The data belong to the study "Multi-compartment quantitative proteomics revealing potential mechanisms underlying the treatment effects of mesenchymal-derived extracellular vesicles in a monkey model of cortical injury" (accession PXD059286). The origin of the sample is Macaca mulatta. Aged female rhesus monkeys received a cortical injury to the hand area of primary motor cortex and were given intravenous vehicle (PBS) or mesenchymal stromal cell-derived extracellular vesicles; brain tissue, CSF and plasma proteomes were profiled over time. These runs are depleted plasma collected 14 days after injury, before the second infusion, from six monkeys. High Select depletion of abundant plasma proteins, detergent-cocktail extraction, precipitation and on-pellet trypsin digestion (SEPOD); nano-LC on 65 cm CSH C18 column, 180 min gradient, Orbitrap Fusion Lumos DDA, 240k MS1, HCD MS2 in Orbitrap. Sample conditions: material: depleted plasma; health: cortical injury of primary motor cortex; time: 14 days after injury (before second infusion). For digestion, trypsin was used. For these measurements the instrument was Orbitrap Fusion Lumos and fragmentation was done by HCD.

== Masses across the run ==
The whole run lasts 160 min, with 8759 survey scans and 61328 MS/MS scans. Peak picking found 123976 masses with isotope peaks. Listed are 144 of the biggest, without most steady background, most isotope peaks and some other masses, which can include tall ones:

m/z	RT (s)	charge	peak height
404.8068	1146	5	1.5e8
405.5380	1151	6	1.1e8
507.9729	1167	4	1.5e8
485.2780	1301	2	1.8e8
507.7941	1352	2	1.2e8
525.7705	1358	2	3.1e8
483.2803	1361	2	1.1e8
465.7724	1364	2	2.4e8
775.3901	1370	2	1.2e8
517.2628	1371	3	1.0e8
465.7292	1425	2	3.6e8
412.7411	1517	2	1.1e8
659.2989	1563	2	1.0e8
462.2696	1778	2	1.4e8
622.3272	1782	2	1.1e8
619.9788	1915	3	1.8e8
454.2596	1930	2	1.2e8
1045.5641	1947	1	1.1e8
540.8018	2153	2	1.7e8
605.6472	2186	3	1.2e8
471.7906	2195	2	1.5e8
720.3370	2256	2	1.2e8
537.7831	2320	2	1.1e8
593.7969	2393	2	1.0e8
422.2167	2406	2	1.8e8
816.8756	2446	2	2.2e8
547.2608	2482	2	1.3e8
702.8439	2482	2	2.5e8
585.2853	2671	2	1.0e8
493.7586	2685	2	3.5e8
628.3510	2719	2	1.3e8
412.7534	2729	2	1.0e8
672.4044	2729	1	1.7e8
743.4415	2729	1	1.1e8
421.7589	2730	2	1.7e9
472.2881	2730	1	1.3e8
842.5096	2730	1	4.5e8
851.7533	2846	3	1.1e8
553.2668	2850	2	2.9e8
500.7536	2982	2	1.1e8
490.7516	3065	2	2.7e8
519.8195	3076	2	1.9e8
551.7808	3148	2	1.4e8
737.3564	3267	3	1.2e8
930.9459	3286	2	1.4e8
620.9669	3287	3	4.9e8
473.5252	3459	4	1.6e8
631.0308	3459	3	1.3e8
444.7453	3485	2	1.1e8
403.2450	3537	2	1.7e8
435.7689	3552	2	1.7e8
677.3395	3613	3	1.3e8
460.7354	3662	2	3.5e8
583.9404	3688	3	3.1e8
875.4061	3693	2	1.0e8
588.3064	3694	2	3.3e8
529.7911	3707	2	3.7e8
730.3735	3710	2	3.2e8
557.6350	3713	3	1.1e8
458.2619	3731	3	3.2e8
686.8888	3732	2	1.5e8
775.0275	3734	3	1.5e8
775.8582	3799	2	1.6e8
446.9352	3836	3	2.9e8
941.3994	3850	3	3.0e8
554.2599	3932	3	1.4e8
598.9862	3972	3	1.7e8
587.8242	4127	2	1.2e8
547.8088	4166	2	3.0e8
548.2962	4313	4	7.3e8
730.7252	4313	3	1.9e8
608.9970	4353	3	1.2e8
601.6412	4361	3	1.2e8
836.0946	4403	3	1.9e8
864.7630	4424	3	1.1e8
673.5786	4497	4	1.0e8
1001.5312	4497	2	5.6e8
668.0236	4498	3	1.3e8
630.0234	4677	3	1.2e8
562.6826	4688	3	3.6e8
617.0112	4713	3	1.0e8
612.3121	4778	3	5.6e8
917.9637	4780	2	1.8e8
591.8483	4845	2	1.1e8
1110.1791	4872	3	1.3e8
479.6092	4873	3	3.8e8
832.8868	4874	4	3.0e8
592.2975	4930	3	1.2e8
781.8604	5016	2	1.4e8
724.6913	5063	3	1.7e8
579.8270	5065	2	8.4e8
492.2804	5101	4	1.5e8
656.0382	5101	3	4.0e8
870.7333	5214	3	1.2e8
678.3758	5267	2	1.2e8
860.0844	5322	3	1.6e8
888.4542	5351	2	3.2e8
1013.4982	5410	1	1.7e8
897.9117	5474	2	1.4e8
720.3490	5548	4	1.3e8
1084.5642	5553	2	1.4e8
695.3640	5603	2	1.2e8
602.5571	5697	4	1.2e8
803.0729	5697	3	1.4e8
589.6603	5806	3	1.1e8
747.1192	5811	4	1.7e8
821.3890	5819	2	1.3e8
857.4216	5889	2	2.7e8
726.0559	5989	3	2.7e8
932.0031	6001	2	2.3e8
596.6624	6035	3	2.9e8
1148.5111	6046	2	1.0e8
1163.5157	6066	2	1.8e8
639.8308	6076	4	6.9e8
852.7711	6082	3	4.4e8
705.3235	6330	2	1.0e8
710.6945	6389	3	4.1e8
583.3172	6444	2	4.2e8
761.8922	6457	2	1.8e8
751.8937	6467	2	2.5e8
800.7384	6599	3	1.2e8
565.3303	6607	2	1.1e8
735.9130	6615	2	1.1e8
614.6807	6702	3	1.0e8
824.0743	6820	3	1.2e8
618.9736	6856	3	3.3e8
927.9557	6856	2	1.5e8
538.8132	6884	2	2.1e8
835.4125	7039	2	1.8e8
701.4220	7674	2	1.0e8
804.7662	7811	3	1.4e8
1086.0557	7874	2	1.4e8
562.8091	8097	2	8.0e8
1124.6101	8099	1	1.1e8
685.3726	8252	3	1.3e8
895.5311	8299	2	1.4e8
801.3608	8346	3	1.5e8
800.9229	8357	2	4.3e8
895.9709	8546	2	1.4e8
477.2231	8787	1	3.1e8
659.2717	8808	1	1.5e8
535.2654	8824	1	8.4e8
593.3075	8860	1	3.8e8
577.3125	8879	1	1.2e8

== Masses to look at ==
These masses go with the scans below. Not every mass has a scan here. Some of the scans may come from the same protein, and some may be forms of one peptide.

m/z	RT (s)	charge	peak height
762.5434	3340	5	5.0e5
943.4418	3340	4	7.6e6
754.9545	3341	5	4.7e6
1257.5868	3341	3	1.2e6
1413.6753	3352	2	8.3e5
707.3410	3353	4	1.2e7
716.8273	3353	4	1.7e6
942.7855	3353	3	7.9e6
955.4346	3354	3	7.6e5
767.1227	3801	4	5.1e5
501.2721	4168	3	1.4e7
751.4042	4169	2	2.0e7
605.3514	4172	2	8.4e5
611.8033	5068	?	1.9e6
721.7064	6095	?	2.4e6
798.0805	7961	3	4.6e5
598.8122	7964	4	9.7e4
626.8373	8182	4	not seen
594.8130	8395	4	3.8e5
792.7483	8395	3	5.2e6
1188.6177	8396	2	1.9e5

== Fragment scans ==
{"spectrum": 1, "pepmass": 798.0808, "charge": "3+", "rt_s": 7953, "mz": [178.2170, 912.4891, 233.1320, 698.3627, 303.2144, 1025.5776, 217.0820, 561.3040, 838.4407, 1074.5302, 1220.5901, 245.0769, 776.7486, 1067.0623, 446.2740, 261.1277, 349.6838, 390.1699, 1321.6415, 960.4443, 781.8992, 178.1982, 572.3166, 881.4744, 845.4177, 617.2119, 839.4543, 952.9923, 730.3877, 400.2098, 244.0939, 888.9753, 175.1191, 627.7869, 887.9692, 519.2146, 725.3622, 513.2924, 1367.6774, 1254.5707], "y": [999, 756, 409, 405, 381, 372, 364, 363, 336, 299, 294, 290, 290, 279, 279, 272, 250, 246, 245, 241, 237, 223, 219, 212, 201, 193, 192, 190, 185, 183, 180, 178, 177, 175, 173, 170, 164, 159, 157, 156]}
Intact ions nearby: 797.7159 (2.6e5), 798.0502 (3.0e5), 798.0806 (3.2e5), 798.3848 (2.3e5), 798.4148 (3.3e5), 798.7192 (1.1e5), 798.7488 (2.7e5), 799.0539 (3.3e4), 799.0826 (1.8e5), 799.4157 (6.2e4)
Putative peptide: M[+15.9949]LEEIMKYEALILTHDASIR (0.99)
Protein: Fibrinogen gamma chain (FGG, F6UZ20)
Fragment annotation: 175.1191 (y1), 446.2740 (y4), 561.3040 (y5), 698.3627 (y6), 349.6838 (y6++), 400.2098 (y7++), 912.4891 (y8), 1025.5776 (y9), 513.2924 (y9++), 261.1277 (b2), 390.1699 (b3), 519.2146 (b4), 1254.5707 (b10), 627.7869 (b10++), 1367.6774 (b11), 233.1320 (a2), 776.7486 (precursor-CH4SO+++)
Likely also present: DEDQEVLLQTFLDDASPGDKR/3 at m/z 797.72, with 245.0769 (b2), 303.2144 (y2), 572.3166 (y5), 730.3877 (y7), 845.4177 (y8), 960.4443 (y9), 1220.5901 (y11), 1321.6415 (y12)

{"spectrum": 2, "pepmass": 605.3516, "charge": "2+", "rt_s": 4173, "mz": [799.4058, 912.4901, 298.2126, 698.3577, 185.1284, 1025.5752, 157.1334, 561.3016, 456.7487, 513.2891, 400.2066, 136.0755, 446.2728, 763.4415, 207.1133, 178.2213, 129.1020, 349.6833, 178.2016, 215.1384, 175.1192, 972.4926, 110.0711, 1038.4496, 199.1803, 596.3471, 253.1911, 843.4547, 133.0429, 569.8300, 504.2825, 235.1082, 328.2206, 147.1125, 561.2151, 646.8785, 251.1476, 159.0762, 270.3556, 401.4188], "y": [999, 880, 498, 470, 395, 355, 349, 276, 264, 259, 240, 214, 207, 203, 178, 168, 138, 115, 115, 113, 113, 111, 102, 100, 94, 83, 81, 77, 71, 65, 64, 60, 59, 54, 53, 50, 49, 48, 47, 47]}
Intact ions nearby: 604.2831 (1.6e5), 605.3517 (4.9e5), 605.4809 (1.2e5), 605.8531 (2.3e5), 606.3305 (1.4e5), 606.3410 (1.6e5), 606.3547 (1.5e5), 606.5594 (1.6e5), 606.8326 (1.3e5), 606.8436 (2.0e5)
Relative to scan 1, this peptide measures about 1182.53 Da lighter. The peaks in common include that scan's y4, y5, y6, y6++, y7++, y8, y9 and y9++.
Putative peptide: ALILTHDASIR (0.99)
Protein: Fibrinogen gamma chain (FGG, F6UZ20)
Fragment annotation: 175.1192 (y1), 446.2728 (y4), 561.3016 (y5), 698.3577 (y6), 349.6833 (y6++), 799.4058 (y7), 400.2066 (y7++), 912.4901 (y8), 456.7487 (y8++), 1025.5752 (y9), 513.2891 (y9++), 569.8300 (y10++), 185.1284 (b2), 298.2126 (b3), 504.2825 (y9-H2O++), 157.1334 (a2), 596.3471 (precursor-H2O++), 159.0762 (int(AS)), 215.1384 (int(LT)), 328.2206 (int(ILT)), 110.0711 (Imm-H)

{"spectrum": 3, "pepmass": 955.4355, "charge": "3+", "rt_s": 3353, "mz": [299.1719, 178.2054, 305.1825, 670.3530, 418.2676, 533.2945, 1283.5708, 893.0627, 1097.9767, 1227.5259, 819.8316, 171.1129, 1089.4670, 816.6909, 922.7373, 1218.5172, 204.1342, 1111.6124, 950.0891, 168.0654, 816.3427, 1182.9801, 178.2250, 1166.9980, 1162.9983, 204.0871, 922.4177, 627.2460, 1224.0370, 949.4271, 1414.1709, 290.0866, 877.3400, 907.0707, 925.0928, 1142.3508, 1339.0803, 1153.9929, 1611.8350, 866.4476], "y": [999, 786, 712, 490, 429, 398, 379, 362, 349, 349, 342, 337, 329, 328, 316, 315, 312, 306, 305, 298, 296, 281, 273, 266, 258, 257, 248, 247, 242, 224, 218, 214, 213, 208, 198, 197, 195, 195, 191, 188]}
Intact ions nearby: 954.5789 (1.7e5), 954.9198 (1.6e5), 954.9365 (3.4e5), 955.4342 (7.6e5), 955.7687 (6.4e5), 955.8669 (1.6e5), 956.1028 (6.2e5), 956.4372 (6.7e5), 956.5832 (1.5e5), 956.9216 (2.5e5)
Putative peptide: VAQLEEQC[+57.0215]QEPC[+57.0215]KDTVQIHDITGK + a calcium ion in place of two protons (+37.947 Da) (site open) (0.40)
Protein: Fibrinogen gamma chain (FGG, F6UZ20), if the peptide is right
Fragment annotation: 204.1342 (y2), 305.1825 (y3), 418.2676 (y4), 533.2945 (y5), 1111.6124 (y10), 1611.8350 (y14), 1283.5708 (y21++), 922.4177 (y23+++), 171.1129 (b2), 299.1719 (b3), 819.8316 (b13++), 877.3400 (b14++), 1097.9767 (b18++), 1153.9929 (y19-NH3++), 1218.5172 (y20-NH3++), 1339.0803 (y22-NH3++), 1089.4670 (b18-NH3++), 949.4271 (precursor-H2O+++)

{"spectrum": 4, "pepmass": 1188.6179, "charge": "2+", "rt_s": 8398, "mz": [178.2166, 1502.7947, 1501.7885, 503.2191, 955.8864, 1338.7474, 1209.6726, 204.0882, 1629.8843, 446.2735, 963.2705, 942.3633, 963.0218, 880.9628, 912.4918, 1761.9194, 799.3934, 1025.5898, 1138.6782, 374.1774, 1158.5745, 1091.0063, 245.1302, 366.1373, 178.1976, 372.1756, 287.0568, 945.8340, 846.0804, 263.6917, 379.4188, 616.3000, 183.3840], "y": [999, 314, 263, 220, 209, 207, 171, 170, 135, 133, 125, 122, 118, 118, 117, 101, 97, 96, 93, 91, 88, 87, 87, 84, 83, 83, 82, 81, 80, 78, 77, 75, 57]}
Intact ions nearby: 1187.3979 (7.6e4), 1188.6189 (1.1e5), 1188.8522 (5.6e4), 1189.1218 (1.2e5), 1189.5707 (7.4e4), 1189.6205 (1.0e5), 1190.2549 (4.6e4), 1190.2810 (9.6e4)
Compared with scan 1, the neutral mass is about 16.00 Da lighter. Shared peaks include scan 1's y4, y8 and y9. Moved by the same mass: that scan's b2 to 245.1302, b3 to 374.1774, b4 to 503.2191.
Putative peptide: MLEEIMKYEALILTHDASIR (0.99)
Protein: Fibrinogen gamma chain (FGG, F6UZ20)
Fragment annotation: 446.2735 (y4), 799.3934 (y7), 912.4918 (y8), 1025.5898 (y9), 1138.6782 (y10), 1209.6726 (y11), 1338.7474 (y12), 1501.7885 (y13), 1629.8843 (y14), 880.9628 (y15++), 245.1302 (b2), 374.1774 (b3), 503.2191 (b4), 616.3000 (b5), 372.1756 (int(LEE)), 1502.7947 (y13 M+1)

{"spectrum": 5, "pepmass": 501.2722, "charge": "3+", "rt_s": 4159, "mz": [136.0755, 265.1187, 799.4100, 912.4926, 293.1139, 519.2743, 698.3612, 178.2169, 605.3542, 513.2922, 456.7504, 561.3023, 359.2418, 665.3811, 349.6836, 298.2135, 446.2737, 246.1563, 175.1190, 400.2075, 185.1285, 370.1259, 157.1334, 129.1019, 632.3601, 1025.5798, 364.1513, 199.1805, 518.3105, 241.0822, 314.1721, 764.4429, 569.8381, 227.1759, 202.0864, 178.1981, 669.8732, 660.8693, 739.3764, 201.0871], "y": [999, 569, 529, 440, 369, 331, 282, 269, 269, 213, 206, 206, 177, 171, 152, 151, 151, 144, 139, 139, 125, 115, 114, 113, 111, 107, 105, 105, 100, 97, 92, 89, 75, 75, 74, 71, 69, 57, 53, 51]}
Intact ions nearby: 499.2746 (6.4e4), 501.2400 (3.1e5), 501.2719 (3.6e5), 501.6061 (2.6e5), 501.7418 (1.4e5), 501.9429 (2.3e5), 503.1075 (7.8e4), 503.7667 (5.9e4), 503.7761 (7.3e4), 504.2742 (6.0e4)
Against scan 2, the neutral mass is about 292.11 Da heavier. The peaks in common include that scan's y6++, y7, y7++, y8, y8++, y9, y9++ and y10++.
Putative peptide: YEALILTHDASIR (0.99)
Protein: Fibrinogen gamma chain (FGG, F6UZ20)
Fragment annotation: 175.1190 (y1), 446.2737 (y4), 561.3023 (y5), 698.3612 (y6), 349.6836 (y6++), 799.4100 (y7), 400.2075 (y7++), 912.4926 (y8), 456.7504 (y8++), 1025.5798 (y9), 513.2922 (y9++), 569.8381 (y10++), 605.3542 (y11++), 669.8732 (y12++), 293.1139 (b2), 364.1513 (b3), 660.8693 (y12-H2O++), 265.1187 (a2), 157.1334 (int(AL-CO)), 185.1285 (int(AL)), 199.1805 (int(LI-CO)), 201.0871 (int(EA)), 227.1759 (int(LI)), 298.2135 (int(ALI)), 314.1721 (int(EAL)), 136.0755 (Imm-Y)

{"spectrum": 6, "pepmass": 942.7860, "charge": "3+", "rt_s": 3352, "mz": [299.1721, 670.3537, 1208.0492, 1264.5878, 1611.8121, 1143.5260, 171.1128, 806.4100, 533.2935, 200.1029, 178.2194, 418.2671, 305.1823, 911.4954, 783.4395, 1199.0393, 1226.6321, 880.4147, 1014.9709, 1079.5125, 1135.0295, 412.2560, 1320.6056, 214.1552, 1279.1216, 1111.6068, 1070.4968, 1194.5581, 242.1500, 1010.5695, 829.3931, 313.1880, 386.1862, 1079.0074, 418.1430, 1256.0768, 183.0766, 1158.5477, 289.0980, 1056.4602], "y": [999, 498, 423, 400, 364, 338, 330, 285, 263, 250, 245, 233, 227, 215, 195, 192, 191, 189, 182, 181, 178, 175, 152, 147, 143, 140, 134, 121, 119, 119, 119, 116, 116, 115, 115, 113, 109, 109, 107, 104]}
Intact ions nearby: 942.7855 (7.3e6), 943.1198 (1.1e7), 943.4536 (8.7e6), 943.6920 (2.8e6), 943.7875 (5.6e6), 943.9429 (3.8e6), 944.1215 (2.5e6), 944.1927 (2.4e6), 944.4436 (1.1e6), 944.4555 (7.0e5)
Putative peptide: VAQLEEQC[+57.0215]QEPC[+57.0215]KDTVQIHDITGK (0.99)
Protein: Fibrinogen gamma chain (FGG, F6UZ20)
Fragment annotation: 305.1823 (y3), 418.2671 (y4), 533.2935 (y5), 783.4395 (y7), 911.4954 (y8), 1010.5695 (y9), 1111.6068 (y10), 1226.6321 (y11), 1611.8121 (y14), 806.4100 (y14++), 1014.9709 (y17++), 1143.5260 (y19++), 1208.0492 (y20++), 1264.5878 (y21++), 171.1128 (b2), 299.1721 (b3), 412.2560 (b4), 670.3537 (b6), 1079.0074 (b18++), 1135.0295 (y19-NH3++), 1199.0393 (y20-H2O++), 1256.0768 (y21-NH3++), 1070.4968 (b18-NH3++), 200.1029 (int(AQ)), 214.1552 (int(QL-CO)), 242.1500 (int(QL)), 289.0980 (int(QC[+57.0215])), 313.1880 (int(AQL)), 386.1862 (int(PC[+57.0215]K)), 1079.5125 (b18++ M+1)

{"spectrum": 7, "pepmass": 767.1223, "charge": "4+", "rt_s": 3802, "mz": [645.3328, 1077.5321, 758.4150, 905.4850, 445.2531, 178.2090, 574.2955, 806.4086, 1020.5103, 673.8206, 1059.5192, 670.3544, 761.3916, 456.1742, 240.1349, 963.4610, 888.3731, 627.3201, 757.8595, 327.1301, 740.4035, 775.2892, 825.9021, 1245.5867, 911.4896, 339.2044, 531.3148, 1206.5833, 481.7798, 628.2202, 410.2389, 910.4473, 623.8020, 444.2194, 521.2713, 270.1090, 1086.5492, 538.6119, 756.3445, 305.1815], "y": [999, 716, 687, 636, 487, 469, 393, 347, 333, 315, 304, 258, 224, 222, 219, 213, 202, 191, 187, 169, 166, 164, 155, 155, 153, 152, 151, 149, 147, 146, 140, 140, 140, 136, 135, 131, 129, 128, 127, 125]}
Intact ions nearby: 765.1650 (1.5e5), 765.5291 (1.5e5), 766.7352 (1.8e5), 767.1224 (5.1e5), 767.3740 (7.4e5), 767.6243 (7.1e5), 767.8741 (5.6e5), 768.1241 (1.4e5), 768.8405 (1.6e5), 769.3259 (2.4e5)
Relative to scan 6, this peptide measures about 239.12 Da heavier. Shared peaks include that scan's y3, y8 and y14++. Shifted by that mass: that scan's b2 to 410.2389 (b4 here).
Putative peptide: [-17.0265]-QKVAQLEEQC[+57.0215]QEPC[+57.0215]KDTVQIHDITGK (0.90)
Protein: Fibrinogen gamma chain (FGG, F6UZ20)
Fragment annotation: 305.1815 (y3), 670.3544 (y6), 911.4896 (y8), 806.4086 (y14++), 240.1349 (b2), 339.2044 (b3), 410.2389 (b4), 521.2713 (b5-NH3), 1020.5103 (b9-NH3)

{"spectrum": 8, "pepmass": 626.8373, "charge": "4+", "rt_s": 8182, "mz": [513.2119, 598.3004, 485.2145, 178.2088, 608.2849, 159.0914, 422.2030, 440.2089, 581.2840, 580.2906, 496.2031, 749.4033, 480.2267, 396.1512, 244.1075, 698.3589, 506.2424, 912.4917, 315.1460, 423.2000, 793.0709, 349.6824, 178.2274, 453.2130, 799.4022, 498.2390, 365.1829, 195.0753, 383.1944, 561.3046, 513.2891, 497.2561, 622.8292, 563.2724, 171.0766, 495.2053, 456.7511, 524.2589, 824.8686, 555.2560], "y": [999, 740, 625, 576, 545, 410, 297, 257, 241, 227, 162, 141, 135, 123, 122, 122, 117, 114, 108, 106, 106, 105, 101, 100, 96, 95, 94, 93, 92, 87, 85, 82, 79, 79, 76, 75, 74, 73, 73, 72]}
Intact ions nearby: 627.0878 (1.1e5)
Against scan 5, the neutral mass is about 1002.53 Da heavier. The peaks in common include that scan's y5, y6, y6++, y7, y8, y8++ and y9++.
Putative peptide: KMLEEIMKYEALILTHDASIR (0.90)
Protein: Fibrinogen gamma chain (FGG, F6UZ20)
Fragment annotation: 561.3046 (y5), 698.3589 (y6), 349.6824 (y6++), 799.4022 (y7), 912.4917 (y8), 456.7511 (y8++), 513.2891 (y9++)

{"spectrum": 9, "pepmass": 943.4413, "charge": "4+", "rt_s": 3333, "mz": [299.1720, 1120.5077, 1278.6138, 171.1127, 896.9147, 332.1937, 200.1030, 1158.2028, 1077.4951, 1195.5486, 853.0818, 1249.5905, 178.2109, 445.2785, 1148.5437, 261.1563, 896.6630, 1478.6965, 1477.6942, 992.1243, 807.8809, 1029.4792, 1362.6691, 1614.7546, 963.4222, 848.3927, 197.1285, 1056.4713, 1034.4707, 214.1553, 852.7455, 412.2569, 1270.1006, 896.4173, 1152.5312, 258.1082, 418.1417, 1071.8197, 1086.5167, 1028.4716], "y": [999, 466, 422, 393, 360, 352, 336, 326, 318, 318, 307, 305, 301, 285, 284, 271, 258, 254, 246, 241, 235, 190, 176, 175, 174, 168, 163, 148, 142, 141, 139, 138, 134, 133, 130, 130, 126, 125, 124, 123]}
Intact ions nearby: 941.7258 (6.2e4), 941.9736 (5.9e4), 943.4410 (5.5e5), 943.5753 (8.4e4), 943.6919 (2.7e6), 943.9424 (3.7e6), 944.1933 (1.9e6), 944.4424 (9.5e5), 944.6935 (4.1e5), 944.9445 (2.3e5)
Compared with scan 6, this peptide measures about 944.40 Da heavier. Recurring here: scan 6's b2, b3 and b4. Shifted by that mass, divided by the ion's charge: that scan's y3 to 1249.5905 (y11 here), y4 to 1362.6691 (y12 here), y5 to 1477.6942 (y13 here), y14++ to 1278.6138 (y22++ here).
Putative peptide: VAQLEEQC[+57.0215]QEPC[+57.0215]KDTVQIHDITGKDC[+57.0215]QDIANK (0.99)
Protein: Fibrinogen gamma chain (FGG, F6UZ20)
Fragment annotation: 261.1563 (y2), 332.1937 (y3), 445.2785 (y4), 848.3927 (y7), 963.4222 (y8), 1148.5437 (y10), 1249.5905 (y11), 1362.6691 (y12), 1477.6942 (y13), 1614.7546 (y14), 807.8809 (y14++), 1278.6138 (y22++), 852.7455 (y22+++), 1034.4707 (y26+++), 1077.4951 (y27+++), 1120.5077 (y28+++), 1158.2028 (y29+++), 171.1127 (b2), 299.1720 (b3), 412.2569 (b4), 1028.4716 (b26+++), 1270.1006 (y22-NH3++), 200.1030 (int(AQ)), 258.1082 (int(EQ)), 418.1417 (int(EQC[+57.0215])), 853.0818 (y22+++ M+1), 1478.6965 (y13 M+1)

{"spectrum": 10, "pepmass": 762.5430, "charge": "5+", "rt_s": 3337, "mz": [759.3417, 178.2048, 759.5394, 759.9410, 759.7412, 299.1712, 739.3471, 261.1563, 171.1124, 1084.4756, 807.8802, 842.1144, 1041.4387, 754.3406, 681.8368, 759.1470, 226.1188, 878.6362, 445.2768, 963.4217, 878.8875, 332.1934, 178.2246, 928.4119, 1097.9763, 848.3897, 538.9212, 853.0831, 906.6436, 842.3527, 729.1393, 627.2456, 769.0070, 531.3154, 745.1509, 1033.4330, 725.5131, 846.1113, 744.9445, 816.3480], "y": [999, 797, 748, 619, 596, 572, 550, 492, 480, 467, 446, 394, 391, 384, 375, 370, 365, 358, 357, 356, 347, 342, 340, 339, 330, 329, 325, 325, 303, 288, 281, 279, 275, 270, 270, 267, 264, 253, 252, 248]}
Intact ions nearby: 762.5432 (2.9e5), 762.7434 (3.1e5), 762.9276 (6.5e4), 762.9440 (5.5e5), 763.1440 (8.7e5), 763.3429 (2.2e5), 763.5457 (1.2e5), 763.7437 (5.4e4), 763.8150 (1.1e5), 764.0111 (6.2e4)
Putative peptide: VAQLEEQC[+57.0215]QEPC[+57.0215]KDTVQIHDITGKDC[+57.0215]QDIANK and a calcium ion in place of two protons (+37.947 Da), position not fixed by the fragments (0.40)
Protein: Fibrinogen gamma chain (FGG, F6UZ20), if the peptide is right
Fragment annotation: 261.1563 (y2), 332.1934 (y3), 445.2768 (y4), 848.3897 (y7), 963.4217 (y8), 681.8368 (y12++), 739.3471 (y13++), 807.8802 (y14++), 538.9212 (y14+++), 171.1124 (b2), 299.1712 (b3), 1041.4387 (b17++), 1097.9763 (b18++), 816.3480 (b20+++), 759.1470 (precursor-NH3^5), 759.3417 (precursor-NH3^5 M+1), 759.5394 (precursor-NH3^5 M+2), 759.7412 (precursor-NH3^5 M+3)

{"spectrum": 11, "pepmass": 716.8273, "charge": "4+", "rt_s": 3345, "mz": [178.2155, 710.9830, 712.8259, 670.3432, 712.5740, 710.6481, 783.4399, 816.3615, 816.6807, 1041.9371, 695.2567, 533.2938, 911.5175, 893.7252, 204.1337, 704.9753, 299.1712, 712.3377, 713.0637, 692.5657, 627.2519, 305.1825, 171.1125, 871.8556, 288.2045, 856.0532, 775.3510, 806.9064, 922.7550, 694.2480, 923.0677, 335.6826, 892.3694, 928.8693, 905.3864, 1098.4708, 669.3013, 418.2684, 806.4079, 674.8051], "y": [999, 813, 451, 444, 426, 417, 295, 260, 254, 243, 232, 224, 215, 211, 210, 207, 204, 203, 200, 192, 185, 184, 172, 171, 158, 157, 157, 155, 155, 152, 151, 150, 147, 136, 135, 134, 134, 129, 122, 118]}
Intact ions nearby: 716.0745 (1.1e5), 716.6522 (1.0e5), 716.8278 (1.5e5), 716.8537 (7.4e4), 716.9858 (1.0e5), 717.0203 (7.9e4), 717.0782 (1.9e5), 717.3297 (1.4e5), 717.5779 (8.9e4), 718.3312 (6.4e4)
Putative peptide: VAQLEEQC[+57.0215]QEPC[+57.0215]KDTVQIHDITGK plus a calcium ion in place of two protons (+37.947 Da), site not determined (0.40)
Protein: Fibrinogen gamma chain (FGG, F6UZ20), if the peptide is right
Fragment annotation: 204.1337 (y2), 305.1825 (y3), 418.2684 (y4), 533.2938 (y5), 335.6826 (y6++), 783.4399 (y7), 806.4079 (y14++), 775.3510 (y19+++), 856.0532 (y21+++), 171.1125 (b2), 299.1712 (b3), 670.3432 (b6), 816.3615 (b20+++), 712.3377 (precursor-H2O++++), 712.5740 (precursor-NH3++++), 712.8259 (precursor-NH3++++ M+1), 806.9064 (y14++ M+1)

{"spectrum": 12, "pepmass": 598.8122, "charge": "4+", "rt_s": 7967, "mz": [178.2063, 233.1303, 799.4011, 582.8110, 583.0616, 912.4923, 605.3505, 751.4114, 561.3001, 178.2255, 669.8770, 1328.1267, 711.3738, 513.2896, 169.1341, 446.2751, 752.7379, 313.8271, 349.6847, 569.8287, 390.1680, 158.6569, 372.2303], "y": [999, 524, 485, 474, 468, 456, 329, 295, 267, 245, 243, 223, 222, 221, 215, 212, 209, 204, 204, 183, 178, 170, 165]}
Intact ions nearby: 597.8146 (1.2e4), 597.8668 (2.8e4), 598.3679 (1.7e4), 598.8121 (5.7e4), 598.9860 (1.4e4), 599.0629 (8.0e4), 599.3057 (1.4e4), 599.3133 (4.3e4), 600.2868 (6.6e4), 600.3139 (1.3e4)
Same neutral mass as scan 1, in a different charge state and at about the same time. Shared peaks include that scan's b3, y4, y5, y6++, y8 and y9++.
Putative peptide: M[+15.9949]LEEIMKYEALILTHDASIR (0.90) / MLEEIM[+15.9949]KYEALILTHDASIR (0.10)
Protein: Fibrinogen gamma chain (FGG, F6UZ20)
Fragment annotation for the leading candidate: 446.2751 (y4), 561.3001 (y5), 349.6847 (y6++), 799.4011 (y7), 912.4923 (y8), 513.2896 (y9++), 569.8287 (y10++), 605.3505 (y11++), 669.8770 (y12++), 751.4114 (y13++), 711.3738 (y18+++), 390.1680 (b3), 233.1303 (a2), 582.8110 (precursor-CH4SO++++), 583.0616 (precursor-CH4SO++++ M+1)

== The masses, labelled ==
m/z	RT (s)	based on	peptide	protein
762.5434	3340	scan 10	VAQLEEQC[+57.0215]QEPC[+57.0215]KDTVQIHDITGKDC[+57.0215]QDIANK with a calcium ion in place of two protons (+37.947 Da) (unlocalised) (only a guess)	FGG, if the peptide is right
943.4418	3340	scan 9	VAQLEEQC[+57.0215]QEPC[+57.0215]KDTVQIHDITGKDC[+57.0215]QDIANK	FGG
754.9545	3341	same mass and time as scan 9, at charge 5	VAQLEEQC[+57.0215]QEPC[+57.0215]KDTVQIHDITGKDC[+57.0215]QDIANK	FGG
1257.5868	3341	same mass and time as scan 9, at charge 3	VAQLEEQC[+57.0215]QEPC[+57.0215]KDTVQIHDITGKDC[+57.0215]QDIANK	FGG
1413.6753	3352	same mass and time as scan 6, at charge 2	VAQLEEQC[+57.0215]QEPC[+57.0215]KDTVQIHDITGK	FGG
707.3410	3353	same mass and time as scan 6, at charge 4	VAQLEEQC[+57.0215]QEPC[+57.0215]KDTVQIHDITGK	FGG
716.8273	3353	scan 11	VAQLEEQC[+57.0215]QEPC[+57.0215]KDTVQIHDITGK, carrying a calcium ion in place of two protons (+37.947 Da) at an undetermined site (only a guess)	FGG, if the peptide is right
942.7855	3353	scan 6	VAQLEEQC[+57.0215]QEPC[+57.0215]KDTVQIHDITGK	FGG
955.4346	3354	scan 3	VAQLEEQC[+57.0215]QEPC[+57.0215]KDTVQIHDITGK, carrying a calcium ion in place of two protons (+37.947 Da) at an undetermined site (only a guess)	FGG, if the peptide is right
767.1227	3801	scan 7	[-17.0265]-QKVAQLEEQC[+57.0215]QEPC[+57.0215]KDTVQIHDITGK	FGG
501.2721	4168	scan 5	YEALILTHDASIR	FGG
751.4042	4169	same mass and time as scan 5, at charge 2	YEALILTHDASIR	FGG
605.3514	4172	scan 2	ALILTHDASIR	FGG
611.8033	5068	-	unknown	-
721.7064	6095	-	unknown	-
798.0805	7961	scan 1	M[+15.9949]LEEIMKYEALILTHDASIR	FGG
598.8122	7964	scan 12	M[+15.9949]LEEIMKYEALILTHDASIR (site uncertain)	FGG
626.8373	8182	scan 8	KMLEEIMKYEALILTHDASIR	FGG
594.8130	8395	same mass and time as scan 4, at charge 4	MLEEIMKYEALILTHDASIR	FGG
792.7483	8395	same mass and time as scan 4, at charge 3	MLEEIMKYEALILTHDASIR	FGG
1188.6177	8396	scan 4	MLEEIMKYEALILTHDASIR	FGG

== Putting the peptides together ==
- Scans 1, 2, 4, 5, 6, 7, 8, 9 and 12: 7 peptides of Fibrinogen gamma chain (FGG, F6UZ20). These scans cover residues 114-134 and 152-185 of its 437 residues. Scans 3, 10 and 11 may belong here too.